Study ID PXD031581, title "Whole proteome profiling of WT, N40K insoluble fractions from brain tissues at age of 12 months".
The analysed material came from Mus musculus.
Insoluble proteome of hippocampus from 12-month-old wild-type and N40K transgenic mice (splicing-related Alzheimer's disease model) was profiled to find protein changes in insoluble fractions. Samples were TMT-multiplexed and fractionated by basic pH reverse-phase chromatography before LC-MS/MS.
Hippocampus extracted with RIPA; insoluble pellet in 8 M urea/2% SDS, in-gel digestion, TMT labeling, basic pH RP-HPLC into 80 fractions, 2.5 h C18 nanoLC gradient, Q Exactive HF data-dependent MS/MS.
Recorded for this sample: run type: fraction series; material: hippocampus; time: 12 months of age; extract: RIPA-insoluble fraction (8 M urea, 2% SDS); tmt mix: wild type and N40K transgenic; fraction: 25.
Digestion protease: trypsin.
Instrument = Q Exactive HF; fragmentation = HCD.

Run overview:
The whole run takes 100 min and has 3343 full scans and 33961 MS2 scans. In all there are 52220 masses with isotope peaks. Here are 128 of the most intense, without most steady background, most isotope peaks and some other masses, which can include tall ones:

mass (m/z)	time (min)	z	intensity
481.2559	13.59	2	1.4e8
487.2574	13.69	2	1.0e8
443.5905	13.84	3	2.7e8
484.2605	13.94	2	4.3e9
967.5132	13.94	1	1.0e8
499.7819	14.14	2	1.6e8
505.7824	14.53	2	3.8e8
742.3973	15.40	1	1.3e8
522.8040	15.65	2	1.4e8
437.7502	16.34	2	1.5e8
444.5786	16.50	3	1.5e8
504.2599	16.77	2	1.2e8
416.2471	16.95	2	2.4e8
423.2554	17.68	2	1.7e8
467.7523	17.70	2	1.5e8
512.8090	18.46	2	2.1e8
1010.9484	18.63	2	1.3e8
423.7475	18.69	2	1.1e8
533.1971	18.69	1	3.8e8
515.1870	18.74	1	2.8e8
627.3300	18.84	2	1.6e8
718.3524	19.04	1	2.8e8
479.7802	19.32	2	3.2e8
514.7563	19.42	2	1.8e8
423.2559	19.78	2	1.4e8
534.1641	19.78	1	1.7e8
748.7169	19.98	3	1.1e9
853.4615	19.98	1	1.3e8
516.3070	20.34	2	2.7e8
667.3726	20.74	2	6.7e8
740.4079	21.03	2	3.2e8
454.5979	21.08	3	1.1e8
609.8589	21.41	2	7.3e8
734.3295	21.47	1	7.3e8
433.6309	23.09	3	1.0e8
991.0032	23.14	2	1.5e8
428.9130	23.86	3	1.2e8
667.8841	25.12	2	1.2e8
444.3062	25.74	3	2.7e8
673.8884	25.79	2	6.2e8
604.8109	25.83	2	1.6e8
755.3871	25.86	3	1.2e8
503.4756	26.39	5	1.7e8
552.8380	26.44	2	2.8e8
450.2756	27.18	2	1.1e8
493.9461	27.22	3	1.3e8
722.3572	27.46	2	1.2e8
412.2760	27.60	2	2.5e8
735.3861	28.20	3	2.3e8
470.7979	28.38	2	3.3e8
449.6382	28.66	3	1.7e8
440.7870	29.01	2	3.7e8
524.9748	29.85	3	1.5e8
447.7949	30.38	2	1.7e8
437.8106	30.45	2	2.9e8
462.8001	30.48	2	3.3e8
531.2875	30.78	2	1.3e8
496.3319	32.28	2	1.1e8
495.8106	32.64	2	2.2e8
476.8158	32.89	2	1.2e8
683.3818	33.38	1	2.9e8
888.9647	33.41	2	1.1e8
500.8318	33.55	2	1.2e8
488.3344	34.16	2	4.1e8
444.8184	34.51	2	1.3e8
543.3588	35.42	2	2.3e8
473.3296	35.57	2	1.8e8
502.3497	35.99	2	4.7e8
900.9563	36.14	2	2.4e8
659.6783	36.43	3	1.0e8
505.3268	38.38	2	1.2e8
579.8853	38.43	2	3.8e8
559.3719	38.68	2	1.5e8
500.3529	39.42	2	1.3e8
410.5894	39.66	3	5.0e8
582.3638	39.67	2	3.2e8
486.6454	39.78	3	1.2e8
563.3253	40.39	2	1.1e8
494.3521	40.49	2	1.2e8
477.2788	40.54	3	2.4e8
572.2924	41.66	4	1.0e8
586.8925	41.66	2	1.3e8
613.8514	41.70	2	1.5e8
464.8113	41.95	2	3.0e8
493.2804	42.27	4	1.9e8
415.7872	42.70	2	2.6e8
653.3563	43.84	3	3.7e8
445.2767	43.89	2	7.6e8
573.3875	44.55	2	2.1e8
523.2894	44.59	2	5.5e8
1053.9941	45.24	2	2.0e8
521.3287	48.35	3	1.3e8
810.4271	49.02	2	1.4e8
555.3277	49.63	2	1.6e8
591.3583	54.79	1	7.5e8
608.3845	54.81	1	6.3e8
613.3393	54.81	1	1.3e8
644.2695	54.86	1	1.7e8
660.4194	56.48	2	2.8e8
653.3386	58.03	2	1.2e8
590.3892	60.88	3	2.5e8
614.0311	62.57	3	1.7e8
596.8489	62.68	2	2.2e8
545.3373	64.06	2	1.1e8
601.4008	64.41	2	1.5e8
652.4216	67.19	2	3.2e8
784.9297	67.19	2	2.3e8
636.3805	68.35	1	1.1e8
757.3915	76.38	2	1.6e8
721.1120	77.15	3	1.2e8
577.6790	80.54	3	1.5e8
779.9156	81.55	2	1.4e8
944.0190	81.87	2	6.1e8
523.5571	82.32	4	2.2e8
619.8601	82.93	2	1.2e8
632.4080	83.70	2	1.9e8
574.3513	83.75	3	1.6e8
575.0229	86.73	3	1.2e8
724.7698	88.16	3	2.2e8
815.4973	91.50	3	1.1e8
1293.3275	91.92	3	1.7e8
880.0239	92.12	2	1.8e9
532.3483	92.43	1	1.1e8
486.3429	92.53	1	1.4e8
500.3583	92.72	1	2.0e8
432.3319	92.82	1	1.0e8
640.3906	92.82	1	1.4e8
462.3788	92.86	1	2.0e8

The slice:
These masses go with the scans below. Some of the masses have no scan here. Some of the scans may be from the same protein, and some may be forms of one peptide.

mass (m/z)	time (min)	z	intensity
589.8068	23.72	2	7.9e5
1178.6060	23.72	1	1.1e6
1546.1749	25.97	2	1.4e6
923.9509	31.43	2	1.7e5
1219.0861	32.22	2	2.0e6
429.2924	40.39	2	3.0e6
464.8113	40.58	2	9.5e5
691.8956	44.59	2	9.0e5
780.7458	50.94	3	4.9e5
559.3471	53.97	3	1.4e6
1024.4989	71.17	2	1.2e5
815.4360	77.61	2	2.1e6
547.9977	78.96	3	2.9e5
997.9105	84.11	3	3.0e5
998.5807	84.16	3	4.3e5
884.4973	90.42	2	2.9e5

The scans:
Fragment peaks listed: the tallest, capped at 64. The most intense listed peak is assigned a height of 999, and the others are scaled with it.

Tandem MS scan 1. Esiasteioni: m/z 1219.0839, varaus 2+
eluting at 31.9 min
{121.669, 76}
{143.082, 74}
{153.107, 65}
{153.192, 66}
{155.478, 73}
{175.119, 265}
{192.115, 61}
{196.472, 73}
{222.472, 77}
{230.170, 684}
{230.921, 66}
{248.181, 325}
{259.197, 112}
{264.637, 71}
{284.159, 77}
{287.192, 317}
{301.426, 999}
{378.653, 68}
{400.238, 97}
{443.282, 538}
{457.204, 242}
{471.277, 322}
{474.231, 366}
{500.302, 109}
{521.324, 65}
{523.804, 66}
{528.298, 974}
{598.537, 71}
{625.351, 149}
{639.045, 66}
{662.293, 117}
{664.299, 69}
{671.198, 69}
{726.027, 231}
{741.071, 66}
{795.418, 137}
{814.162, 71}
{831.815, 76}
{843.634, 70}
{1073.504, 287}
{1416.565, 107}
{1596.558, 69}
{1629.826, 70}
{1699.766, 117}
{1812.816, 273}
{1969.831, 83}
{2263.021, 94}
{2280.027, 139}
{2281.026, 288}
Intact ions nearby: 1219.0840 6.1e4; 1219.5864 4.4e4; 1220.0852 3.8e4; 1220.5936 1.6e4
Possible peptides: none found

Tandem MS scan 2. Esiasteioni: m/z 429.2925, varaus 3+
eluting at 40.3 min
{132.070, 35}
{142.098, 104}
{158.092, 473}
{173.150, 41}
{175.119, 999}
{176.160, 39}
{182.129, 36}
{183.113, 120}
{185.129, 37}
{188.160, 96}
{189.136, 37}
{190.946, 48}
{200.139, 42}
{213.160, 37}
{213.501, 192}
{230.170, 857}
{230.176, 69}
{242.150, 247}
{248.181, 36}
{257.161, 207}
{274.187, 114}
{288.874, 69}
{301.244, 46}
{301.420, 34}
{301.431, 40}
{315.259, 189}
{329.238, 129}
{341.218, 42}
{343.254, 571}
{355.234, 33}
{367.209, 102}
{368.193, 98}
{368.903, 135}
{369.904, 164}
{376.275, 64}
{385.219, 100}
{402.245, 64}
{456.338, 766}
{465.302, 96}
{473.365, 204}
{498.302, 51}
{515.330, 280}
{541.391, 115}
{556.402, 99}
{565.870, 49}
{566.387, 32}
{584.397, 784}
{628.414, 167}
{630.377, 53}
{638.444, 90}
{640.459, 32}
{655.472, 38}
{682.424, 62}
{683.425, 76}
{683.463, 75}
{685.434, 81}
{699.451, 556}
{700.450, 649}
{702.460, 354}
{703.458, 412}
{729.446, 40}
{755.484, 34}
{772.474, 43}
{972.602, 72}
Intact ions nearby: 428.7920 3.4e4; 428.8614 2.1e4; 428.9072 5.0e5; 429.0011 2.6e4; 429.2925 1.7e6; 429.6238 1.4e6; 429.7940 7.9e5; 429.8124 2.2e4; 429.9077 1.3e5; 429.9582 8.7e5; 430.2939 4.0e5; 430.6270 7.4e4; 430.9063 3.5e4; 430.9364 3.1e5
Possible peptides: none found

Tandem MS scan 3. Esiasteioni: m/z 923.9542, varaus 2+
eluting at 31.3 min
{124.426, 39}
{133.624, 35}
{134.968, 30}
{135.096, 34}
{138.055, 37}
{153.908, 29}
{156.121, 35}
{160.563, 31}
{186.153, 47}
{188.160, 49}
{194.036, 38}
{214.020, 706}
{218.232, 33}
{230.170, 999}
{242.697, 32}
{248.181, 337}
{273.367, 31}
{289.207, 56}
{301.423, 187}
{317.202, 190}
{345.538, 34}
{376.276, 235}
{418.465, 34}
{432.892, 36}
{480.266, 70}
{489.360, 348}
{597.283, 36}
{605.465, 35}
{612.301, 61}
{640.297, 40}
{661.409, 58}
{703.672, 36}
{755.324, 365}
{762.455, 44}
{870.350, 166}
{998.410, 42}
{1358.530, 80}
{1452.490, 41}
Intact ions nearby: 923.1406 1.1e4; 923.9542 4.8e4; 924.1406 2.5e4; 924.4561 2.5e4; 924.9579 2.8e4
Possible peptides:
  [TMT6plex]-SYC[Carbamidomethyl]N[Deamidated]DQSTGDIK[TMT6plex], probability 99%
Source protein: Hypoxanthine-guanine phosphoribosyltransferase (Hprt1, P00493)
Assigned peaks: intact tag 230.17, b(4) 755.32, y(2) 489.36, y(1) 376.28, b(1) 317.20, b(5) 870.35, b(10) 1358.53, b(2) 480.27, a(3) 612.30, y(4) 661.41, a(1) 289.21, y(5) 762.46, b(6) 998.41, b(3) 640.30

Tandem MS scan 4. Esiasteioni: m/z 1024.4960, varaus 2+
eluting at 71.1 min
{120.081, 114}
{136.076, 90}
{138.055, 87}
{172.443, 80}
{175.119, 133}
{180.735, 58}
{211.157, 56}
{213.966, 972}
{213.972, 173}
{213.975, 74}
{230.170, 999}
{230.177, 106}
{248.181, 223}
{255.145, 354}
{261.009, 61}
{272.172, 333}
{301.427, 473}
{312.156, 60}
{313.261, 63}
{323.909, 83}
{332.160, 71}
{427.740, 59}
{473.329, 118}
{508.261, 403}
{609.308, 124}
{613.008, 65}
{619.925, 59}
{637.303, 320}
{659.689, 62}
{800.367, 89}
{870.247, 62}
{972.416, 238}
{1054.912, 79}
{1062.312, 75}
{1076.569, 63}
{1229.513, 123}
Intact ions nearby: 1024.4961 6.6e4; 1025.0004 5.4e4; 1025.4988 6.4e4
Possible peptides:
  [TMT6plex]-YDEYGDEQVTFTVPR, probability 99%
Source protein: DnaJ homolog subfamily C member 18 (Dnajc18, Q9CZJ9)
Assigned peaks: intact tag 230.17, b(2) 508.26, y(2)-NH3 255.15, y(2) 272.17, b(3) 637.30, b(6) 972.42, y(1) 175.12, a(3) 609.31, b(8) 1229.51, imm F 120.08, imm Y 136.08, b(4) 800.37, y(9) 1076.57

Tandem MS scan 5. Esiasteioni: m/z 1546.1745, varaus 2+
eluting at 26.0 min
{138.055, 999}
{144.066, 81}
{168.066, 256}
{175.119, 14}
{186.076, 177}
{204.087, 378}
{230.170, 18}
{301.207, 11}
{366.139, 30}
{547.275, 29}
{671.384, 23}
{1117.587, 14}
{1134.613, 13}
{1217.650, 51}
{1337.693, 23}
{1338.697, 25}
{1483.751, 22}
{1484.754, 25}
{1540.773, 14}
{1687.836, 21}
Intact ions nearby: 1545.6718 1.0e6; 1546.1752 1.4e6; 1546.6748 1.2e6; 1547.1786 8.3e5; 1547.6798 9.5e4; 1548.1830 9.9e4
Possible peptides:
  [TMT6plex]-AMDNVTVR carrying about 1956 Da of N-glycan of unsettled composition, taking the precursor as the M+1 isotope peak, probability 90%
Source protein: Neurotrimin (Ntm, Q99PJ0)
Assigned peaks: HexNAc fragment oxonium 138.06, HexNAc oxonium 204.09, HexNAc-2H2O oxonium 168.07, HexNAc-H2O oxonium 186.08, HexNAc fragment oxonium 144.07, HexHexNAc oxonium 366.14, b(3) 547.28, Y1+Fuc iso1 1484.75, Y1 iso1 1338.70, Y1 1337.69, Y1+Fuc 1483.75, intact tag 230.17, Y2 1540.77, y(1) 175.12, Y0 1134.61, b(1) 301.21

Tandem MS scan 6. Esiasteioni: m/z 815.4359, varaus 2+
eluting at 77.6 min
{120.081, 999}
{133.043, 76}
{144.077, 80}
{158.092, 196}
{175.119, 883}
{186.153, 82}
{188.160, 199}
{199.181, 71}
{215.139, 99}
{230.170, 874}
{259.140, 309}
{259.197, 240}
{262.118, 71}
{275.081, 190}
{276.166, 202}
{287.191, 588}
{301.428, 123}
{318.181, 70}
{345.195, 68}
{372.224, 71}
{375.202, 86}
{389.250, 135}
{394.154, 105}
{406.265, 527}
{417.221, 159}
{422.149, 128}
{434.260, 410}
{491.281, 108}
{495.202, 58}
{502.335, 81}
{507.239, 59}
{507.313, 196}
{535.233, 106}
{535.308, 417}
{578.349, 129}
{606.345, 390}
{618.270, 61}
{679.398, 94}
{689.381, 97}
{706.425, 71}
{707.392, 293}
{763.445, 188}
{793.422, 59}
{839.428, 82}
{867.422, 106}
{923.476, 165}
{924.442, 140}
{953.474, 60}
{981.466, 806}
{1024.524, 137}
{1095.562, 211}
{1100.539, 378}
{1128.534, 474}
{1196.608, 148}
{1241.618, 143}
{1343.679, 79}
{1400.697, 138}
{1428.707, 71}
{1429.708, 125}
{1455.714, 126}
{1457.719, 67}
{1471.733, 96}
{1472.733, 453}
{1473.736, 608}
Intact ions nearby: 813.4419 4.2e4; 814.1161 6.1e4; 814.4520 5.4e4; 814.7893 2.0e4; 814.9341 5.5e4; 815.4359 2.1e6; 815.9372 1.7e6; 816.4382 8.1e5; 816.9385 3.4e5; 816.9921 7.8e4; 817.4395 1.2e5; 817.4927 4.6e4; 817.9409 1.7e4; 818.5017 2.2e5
Possible peptides:
  [TMT6plex]-GFTATC[Carbamidomethyl]GGFLITR, probability 99%
Source protein: Mast cell protease 4 (Mcpt4, P21812)
Assigned peaks: imm F 120.08, y(1) 175.12, intact tag 230.17, b(8) 981.47, b(1) 287.19, a(2) 406.27, b(9) 1128.53, b(3) 535.31, b(2) 434.26, b(4) 606.35, a(9) 1100.54, y(2)-NH3 259.14, b(5) 707.39, a(1) 259.20, y(10) 1095.56, y(2) 276.17, a(3) 507.31, y(1)-NH3 158.09, int C[Carbamidomethyl]GG 275.08, y(7) 763.45, y(8) 923.48, y(11) 1196.61, b(10) 1241.62, b(7) 924.44, y(9) 1024.52, y(3) 389.25, a(4) 578.35, int C[Carbamidomethyl]GGF 422.15, b(6) 867.42, int IT 215.14, b(5)-H2O 689.38, a(5) 679.40, int GGFL 375.20, a(6) 839.43, y(4) 502.34, y(12) 1343.68, imm C(cam) 133.04, y(6) 706.43, int GGF 262.12, y(3)-NH3 372.22, int GFL 318.18, a(8) 953.47

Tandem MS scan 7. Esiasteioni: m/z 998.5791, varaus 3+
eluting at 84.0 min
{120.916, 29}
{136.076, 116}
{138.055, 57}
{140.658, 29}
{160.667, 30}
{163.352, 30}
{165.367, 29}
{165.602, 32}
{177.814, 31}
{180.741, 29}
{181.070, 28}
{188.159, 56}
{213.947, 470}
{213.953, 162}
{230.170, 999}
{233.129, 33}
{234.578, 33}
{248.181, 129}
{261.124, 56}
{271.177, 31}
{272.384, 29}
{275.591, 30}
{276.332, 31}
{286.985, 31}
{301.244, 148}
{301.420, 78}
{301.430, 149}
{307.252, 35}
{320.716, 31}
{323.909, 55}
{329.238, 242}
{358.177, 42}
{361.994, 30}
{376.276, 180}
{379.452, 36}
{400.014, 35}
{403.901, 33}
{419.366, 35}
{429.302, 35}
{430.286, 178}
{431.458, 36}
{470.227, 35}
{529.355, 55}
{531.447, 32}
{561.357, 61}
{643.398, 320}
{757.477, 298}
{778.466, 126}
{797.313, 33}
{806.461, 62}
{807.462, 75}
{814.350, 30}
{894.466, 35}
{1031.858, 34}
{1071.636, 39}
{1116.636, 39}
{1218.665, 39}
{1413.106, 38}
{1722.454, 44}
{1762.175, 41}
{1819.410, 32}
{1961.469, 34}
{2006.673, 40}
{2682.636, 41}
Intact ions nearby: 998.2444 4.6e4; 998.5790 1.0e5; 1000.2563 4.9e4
Possible peptides:
  [TMT6plex]-VTVNYPPYISEAK[TMT6plex]GTGVPVGQK[TMT6plex] as its M+2 isotope, probability 90%
Source protein: Neurotrimin (Ntm, Q99PJ0)
Assigned peaks: intact tag 230.17, b(4) 643.40, y(5) 757.48, b(1) 329.24, y(1) 376.28, b(2) 430.29, a(1) 301.24, a(5) 778.47, imm Y 136.08, b(5) iso1 807.46, b(5) 806.46, y(3) 561.36, b(3) 529.36, int YPP 358.18, y(9) 1071.64

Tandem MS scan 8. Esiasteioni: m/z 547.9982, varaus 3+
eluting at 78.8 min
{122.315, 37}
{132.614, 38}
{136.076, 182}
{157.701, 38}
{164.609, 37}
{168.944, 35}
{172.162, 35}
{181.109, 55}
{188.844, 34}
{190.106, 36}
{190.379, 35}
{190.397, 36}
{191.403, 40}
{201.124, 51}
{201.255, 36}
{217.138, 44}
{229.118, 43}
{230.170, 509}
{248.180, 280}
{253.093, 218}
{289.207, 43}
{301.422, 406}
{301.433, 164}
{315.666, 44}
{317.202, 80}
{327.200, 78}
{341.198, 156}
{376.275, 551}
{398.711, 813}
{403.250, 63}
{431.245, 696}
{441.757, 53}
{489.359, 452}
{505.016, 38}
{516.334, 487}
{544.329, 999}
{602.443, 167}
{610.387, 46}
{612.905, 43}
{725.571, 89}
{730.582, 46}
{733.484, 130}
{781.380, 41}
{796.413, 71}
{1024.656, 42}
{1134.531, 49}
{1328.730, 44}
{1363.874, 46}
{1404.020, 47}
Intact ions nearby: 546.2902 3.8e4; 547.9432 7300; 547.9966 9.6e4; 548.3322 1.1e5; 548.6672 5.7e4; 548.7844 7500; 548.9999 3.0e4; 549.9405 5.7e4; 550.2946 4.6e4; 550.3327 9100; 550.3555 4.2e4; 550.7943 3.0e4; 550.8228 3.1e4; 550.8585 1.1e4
Possible peptides:
  [TMT6plex]-SNLHDIMLLK[TMT6plex], probability 99%
Source protein: Mast cell protease 4 (Mcpt4, P21812)
Assigned peaks: b(3) 544.33, b(5)²⁺ 398.71, b(2) 431.25, y(1) 376.28, intact tag 230.17, a(3) 516.33, y(2) 489.36, int HD 253.09, y(3) 602.44, b(4)²⁺ 341.20, y(4) 733.48, b(1) 317.20, b(5) 796.41, a(2) 403.25, int DI-CO 201.12, int DI 229.12, a(1) 289.21

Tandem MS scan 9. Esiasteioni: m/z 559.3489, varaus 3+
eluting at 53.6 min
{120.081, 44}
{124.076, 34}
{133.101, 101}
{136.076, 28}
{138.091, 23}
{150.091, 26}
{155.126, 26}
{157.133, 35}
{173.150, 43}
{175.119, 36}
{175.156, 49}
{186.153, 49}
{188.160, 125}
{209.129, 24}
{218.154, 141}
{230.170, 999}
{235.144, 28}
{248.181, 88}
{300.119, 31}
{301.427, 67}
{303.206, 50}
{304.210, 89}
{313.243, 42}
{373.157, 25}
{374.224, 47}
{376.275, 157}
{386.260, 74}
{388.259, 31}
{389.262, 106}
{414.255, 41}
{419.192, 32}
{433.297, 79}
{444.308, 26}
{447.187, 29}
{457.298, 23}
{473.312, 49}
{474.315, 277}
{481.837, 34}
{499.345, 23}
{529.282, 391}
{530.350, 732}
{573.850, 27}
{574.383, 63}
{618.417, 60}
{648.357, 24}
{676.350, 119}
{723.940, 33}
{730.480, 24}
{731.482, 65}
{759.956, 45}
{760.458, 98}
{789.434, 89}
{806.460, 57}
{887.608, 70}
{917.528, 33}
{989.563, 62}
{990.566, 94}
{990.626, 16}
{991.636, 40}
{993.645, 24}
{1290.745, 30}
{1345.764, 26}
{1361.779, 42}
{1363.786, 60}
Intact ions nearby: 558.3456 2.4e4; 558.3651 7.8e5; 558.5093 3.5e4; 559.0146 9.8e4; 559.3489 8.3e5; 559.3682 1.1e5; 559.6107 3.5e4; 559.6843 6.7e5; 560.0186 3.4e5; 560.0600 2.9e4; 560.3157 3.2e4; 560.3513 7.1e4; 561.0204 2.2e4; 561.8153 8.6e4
Possible peptides:
  [TMT6plex]-PSDFIK[TMT6plex]PGK[TMT6plex], probability 99%
Source protein: Mast cell protease 4 (Mcpt4, P21812)
Assigned peaks: intact tag 230.17, y(3) 530.35, b(3) 529.28, y(1) 376.28, b(4) 676.35, b(5) 789.43, y(2) 433.30, a(2) 386.26, y(4) 887.61, y(6)²⁺ 574.38, int FIK[TMT6plex] 618.42, imm F 120.08, b(2) 414.26, b(6)²⁺ 573.85, y(4)²⁺ 444.31, a(4) 648.36

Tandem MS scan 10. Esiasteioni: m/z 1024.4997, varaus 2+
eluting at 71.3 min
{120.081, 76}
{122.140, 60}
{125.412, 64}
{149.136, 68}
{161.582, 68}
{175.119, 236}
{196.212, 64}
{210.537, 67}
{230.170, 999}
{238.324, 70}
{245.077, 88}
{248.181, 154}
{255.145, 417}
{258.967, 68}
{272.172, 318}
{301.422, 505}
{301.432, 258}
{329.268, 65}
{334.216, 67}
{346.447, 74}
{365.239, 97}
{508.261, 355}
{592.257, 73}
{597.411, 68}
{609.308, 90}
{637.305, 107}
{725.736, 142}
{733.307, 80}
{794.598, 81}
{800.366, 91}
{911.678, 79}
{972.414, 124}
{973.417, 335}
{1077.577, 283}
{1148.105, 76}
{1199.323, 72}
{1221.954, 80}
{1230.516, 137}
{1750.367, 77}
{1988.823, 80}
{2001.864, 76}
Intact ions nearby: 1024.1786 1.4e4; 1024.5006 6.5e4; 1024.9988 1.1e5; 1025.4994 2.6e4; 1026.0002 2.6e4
Same precursor as scan 4 and at about the same time. Recurring here: that scan's b(2), b(3), b(4), b(6), y(1) and y(2).
Possible peptides:
  [TMT6plex]-YDEYGDEQVTFTVPR, probability 90%
Source protein: DnaJ homolog subfamily C member 18 (Dnajc18, Q9CZJ9)
Assigned peaks: intact tag 230.17, y(2)-NH3 255.15, b(2) 508.26, y(2) 272.17, y(1) 175.12, b(6) 972.41, b(3) 637.31, a(1) 365.24, b(4) 800.37, a(3) 609.31, imm F 120.08

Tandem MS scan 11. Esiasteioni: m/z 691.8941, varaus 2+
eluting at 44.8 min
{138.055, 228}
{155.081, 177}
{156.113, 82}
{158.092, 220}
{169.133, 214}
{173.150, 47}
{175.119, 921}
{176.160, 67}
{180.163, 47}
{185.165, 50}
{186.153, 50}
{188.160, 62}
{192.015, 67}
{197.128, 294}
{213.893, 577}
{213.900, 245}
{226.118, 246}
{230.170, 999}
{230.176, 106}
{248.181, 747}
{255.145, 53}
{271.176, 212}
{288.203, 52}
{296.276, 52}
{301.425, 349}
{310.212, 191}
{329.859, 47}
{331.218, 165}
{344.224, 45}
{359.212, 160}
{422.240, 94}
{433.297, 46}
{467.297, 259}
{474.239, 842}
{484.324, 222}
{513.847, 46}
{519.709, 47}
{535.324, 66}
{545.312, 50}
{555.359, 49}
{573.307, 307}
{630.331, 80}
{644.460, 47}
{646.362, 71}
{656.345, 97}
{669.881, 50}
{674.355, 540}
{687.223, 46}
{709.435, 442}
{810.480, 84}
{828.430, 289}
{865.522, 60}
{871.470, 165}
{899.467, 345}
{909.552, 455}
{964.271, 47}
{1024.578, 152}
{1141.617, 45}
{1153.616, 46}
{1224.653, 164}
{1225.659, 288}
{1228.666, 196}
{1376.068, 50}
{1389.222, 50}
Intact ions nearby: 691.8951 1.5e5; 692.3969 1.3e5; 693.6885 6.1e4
Possible peptides:
  [TMT6plex]-EDVTPGAPVLR, probability 99%
Source protein: Cadherin EGF LAG seven-pass G-type receptor 2 (Celsr2, Q9R0M0)
Assigned peaks: intact tag 230.17, y(1) 175.12, b(2) 474.24, b(4) 674.36, y(9) 909.55, y(7) 709.44, b(7) 899.47, b(3) 573.31, int PV 197.13, b(6) 828.43, y(4)-NH3 467.30, int PGA 226.12, y(4) 484.32, y(1)-NH3 158.09, int PV-CO 169.13, y(2)-NH3 271.18, int PVL 310.21, int PG 155.08, a(1) 331.22, a(7) 871.47, b(1) 359.21, y(10) 1024.58, b(4)-H2O 656.35, int PGAPV 422.24, y(8) 810.48, a(4) 646.36, int PGAPVL 535.32, y(2) 288.20, a(3) 545.31, y(5) 555.36

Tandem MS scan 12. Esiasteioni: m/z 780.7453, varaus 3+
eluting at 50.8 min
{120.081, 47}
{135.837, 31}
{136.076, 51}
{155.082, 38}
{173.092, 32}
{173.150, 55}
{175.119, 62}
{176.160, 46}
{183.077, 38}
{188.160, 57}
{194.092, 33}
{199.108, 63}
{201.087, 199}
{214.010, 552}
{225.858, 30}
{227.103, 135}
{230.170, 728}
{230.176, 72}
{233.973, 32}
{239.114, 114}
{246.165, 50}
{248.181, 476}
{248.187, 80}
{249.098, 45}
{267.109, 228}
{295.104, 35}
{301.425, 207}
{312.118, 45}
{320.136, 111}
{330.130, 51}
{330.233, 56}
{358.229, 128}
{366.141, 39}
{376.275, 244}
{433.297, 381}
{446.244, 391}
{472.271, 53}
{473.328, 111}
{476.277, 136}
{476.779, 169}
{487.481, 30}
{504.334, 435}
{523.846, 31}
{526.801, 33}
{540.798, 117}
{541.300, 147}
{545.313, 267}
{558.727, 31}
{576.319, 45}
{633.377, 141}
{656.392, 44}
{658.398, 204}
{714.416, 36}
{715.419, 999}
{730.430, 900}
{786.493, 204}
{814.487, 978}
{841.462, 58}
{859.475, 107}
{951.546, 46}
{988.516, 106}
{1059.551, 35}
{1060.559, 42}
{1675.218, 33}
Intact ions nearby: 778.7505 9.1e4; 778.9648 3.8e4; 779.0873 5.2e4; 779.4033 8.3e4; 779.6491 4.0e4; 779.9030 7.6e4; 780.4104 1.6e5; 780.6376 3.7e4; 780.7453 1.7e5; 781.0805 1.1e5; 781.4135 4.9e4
Possible peptides:
  [TMT6plex]-TDVLGVHEAEAEEPEAGK[TMT6plex] as its M+1 isotope, probability 99%
Source protein: Kinase suppressor of Ras 1 (Ksr1, Q61097)
Assigned peaks: b(5) 715.42, b(6) 814.49, y(5) 730.43, intact tag 230.17, y(3) 504.33, b(2) 446.24, y(2) 433.30, b(3) 545.31, y(1) 376.28, int HE 267.11, b(4) 658.40, a(6) 786.49, int EA 201.09, b(7)²⁺ iso1 476.78, b(8)²⁺ iso1 541.30, y(4) 633.38, b(7)²⁺ 476.28, int EP 227.10, b(8)²⁺ 540.80, int HE-CO 239.11, y(6) 859.48, y(7) 988.52, int EP-CO 199.11, y(6)-H2O 841.46, int EAE 330.13, b(7) 951.55, b(9)²⁺ 576.32, int HE-H2O 249.10, int EAE-H2O 312.12, y(8) iso1 1060.56, int EA-H2O 183.08, y(8) 1059.55, int EA-CO 173.09

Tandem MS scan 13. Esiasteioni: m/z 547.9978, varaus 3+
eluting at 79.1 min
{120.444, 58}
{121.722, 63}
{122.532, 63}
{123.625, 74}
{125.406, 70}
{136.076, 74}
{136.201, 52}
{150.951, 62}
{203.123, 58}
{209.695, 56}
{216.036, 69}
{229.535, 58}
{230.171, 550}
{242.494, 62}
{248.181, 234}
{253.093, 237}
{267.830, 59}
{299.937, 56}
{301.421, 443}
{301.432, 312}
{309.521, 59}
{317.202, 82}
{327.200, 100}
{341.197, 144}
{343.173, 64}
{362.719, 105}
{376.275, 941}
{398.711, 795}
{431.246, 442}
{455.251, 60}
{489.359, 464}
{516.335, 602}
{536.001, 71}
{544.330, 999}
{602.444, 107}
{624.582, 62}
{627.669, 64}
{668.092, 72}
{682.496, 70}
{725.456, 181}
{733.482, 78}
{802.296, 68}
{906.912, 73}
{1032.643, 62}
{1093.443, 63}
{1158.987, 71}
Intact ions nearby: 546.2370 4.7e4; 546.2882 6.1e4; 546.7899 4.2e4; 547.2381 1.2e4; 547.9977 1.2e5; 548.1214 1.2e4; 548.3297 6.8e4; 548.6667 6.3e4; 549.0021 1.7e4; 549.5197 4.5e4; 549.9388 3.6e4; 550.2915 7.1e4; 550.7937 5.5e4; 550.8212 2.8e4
Same precursor as scan 8 and at about the same time. Shared peaks include that scan's b(2), b(3), b(4)²⁺, b(5)²⁺, y(1), y(2), y(3) and y(4).
Possible peptides:
  [TMT6plex]-SNLHDIMLLK[TMT6plex], probability 99%
Source protein: Mast cell protease 4 (Mcpt4, P21812)
Assigned peaks: b(3) 544.33, y(1) 376.28, b(5)²⁺ 398.71, a(3) 516.34, intact tag 230.17, y(2) 489.36, b(2) 431.25, int HD 253.09, b(4)²⁺ 341.20, y(3) 602.44, b(1) 317.20, y(4) 733.48, b(6)²⁺ 455.25

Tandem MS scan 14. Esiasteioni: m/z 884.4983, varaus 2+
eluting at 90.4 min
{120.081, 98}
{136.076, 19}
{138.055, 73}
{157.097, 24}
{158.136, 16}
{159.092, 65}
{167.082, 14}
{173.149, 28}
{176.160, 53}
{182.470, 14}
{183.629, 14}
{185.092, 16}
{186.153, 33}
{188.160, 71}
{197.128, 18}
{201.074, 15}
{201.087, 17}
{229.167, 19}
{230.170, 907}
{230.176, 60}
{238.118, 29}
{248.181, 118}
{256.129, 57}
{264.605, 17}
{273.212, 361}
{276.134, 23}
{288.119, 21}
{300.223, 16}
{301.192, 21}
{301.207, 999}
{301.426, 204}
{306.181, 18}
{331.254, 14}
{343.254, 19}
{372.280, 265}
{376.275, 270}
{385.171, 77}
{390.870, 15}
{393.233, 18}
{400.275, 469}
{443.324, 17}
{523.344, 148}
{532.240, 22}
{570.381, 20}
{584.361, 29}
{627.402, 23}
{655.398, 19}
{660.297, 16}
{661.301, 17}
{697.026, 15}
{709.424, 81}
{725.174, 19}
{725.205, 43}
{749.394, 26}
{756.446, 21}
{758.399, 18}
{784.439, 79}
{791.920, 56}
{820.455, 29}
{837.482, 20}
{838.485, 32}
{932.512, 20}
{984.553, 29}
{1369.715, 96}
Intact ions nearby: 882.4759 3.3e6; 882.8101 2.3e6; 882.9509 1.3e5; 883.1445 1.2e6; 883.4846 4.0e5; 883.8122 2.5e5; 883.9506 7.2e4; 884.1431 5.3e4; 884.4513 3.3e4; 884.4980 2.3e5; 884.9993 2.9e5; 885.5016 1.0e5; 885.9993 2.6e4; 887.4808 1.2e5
Possible peptides:
  [TMT6plex]-AVPSAEFQWFK[TMT6plex], probability 99%
Source protein: Neurotrimin (Ntm, Q99PJ0)
Assigned peaks: b(1) 301.21, intact tag 230.17, b(2) 400.28, a(1) 273.21, y(1) 376.28, a(2) 372.28, y(2) 523.34, imm F 120.08, y(3) 709.42, b(6) 784.44, int PSAE 385.17, imm W 159.09, int PSA 256.13, int PSA-H2O 238.12, y(5) 984.55, y(4)-NH3 820.46, b(4) 584.36, int PS-CO 157.10, a(5) 627.40, int FQ 276.13, int PSAEF 532.24, int SAE 288.12, a(6) 756.45, y(4) 837.48, b(5) 655.40, int VP 197.13, int AE 201.09, int PS 185.09, int PSAEFQ 660.30, int PS-H2O 167.08

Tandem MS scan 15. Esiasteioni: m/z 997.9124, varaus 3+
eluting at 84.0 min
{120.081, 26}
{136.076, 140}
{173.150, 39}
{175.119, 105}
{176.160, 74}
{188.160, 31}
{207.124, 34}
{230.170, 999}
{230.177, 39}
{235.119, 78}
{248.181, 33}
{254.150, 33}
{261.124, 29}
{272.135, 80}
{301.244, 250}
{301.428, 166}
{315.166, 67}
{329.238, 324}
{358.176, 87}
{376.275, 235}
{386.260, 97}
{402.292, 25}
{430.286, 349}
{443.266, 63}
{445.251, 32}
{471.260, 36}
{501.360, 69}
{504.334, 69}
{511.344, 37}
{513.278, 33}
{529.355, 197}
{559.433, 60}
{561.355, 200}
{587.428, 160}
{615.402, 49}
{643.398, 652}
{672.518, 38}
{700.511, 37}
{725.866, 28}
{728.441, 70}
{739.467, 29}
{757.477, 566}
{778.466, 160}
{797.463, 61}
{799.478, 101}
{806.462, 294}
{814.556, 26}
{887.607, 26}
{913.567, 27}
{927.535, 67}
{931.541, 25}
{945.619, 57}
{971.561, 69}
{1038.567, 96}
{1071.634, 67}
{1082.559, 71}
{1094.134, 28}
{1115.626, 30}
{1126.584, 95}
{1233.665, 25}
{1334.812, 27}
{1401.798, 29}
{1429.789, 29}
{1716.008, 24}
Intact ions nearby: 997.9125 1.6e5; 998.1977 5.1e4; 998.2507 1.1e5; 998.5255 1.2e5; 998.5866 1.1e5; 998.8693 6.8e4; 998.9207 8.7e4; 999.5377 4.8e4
Possible peptides:
  [TMT6plex]-VTVNYPPYISEAK[TMT6plex]GTGVPVGQK[TMT6plex], probability 99%
Source protein: Neurotrimin (Ntm, Q99PJ0)
Assigned peaks: intact tag 230.17, b(4) 643.40, y(5) 757.48, b(2) 430.29, b(1) 329.24, b(5) 806.46, a(1) 301.24, y(1) 376.28, y(3) 561.36, b(3) 529.36, a(5) 778.47, imm Y 136.08, int YPP 358.18, a(3) 501.36, y(2) 504.33, y(9) 1071.63, int TVN 315.17, a(4) 615.40, b(3)-H2O 511.34, int PPYI 471.26, int GVP 254.15, int YP 261.12, y(7) 913.57, a(2) 402.29, y(13) 1716.01

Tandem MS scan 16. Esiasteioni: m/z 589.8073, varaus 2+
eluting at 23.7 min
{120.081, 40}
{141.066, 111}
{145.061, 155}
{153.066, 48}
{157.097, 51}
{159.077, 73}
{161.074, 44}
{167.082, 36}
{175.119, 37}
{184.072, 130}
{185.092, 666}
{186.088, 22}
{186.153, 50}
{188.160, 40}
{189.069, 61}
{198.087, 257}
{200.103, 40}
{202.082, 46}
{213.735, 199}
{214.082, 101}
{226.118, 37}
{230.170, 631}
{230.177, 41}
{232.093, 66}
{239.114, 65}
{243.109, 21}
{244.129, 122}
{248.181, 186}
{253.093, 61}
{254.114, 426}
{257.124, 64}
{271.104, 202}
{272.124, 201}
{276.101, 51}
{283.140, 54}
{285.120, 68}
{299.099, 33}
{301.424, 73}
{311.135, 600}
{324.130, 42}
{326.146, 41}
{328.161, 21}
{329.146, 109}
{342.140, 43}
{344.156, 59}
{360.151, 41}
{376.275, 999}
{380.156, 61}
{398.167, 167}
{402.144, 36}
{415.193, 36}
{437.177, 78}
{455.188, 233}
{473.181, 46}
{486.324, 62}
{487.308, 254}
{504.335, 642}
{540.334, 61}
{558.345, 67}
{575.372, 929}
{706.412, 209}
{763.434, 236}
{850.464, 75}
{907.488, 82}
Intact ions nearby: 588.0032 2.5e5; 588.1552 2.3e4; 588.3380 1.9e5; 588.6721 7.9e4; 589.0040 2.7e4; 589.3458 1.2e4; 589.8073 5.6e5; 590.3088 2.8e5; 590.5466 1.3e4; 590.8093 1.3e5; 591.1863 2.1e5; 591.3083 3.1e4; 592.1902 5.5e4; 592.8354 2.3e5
Possible peptides:
  [Acetyl]-AASGSGMAQK[TMT6plex], probability 99%
Source protein: COP9 signalosome complex subunit 5 (Cops5, O35864)
Assigned peaks: y(1) 376.28, y(3) 575.37, b(2) 185.09, y(2) 504.34, intact tag 230.17, b(4)-H2O 311.14, b(3)-H2O 254.11, y(2)-NH3 487.31, y(5) 763.43, b(6)-H2O 455.19, y(4) 706.41, b(3) 272.12, b(5)-H2O 398.17, int SG 145.06, int GSG-H2O 184.07, a(3) 244.13, int AS-H2O 141.07, b(4) 329.15, int SGS-H2O 214.08, y(7) 907.49, y(6) 850.46, int AS 159.08, y(3)-NH3 558.35, int SGS 232.09, y(2)-H2O 486.32, int GM 189.07, int SGM 276.10, a(2) 157.10, int GSG 202.08, int GM-CO 161.07, int AQ 200.10, b(2)-H2O 167.08

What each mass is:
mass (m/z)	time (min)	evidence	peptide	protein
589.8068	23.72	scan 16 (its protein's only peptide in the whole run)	[Acetyl]-AASGSGMAQK[TMT6plex]	Cops5 (rests on one peptide)
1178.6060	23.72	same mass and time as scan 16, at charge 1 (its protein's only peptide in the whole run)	[Acetyl]-AASGSGMAQK[TMT6plex]	Cops5 (rests on one peptide)
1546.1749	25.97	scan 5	[TMT6plex]-AMDNVTVR plus an N-glycan near 1956 Da; its composition is open, taking the precursor as the M+1 isotope peak	Ntm
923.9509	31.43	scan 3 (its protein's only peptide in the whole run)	[TMT6plex]-SYC[Carbamidomethyl]N[Deamidated]DQSTGDIK[TMT6plex]	Hprt1 (rests on one peptide)
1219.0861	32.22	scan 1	unknown	-
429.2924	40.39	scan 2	unknown	-
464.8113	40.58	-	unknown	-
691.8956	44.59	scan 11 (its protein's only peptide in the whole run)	[TMT6plex]-EDVTPGAPVLR	Celsr2 (rests on one peptide)
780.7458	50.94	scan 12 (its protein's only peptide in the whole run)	[TMT6plex]-TDVLGVHEAEAEEPEAGK[TMT6plex] as its M+1 isotope	Ksr1 (rests on one peptide)
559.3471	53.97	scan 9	[TMT6plex]-PSDFIK[TMT6plex]PGK[TMT6plex]	Mcpt4
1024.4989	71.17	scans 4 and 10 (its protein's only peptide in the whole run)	[TMT6plex]-YDEYGDEQVTFTVPR	Dnajc18 (rests on one peptide)
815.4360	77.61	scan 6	[TMT6plex]-GFTATC[Carbamidomethyl]GGFLITR	Mcpt4
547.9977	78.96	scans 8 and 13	[TMT6plex]-SNLHDIMLLK[TMT6plex]	Mcpt4
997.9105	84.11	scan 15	[TMT6plex]-VTVNYPPYISEAK[TMT6plex]GTGVPVGQK[TMT6plex]	Ntm
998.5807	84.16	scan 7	[TMT6plex]-VTVNYPPYISEAK[TMT6plex]GTGVPVGQK[TMT6plex] as its M+2 isotope	Ntm
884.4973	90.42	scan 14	[TMT6plex]-AVPSAEFQWFK[TMT6plex]	Ntm

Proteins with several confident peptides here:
- Scans 5, 7, 14 and 15: 3 peptides of Neurotrimin (Ntm, Q99PJ0). These scans cover residues 41-48, 217-238 and 247-257 of its 344 residues.
- Scans 6, 8, 9 and 13: 3 peptides of Mast cell protease 4 (Mcpt4, P21812). These scans cover residues 45-57, 105-114 and 133-141 of its 246 residues.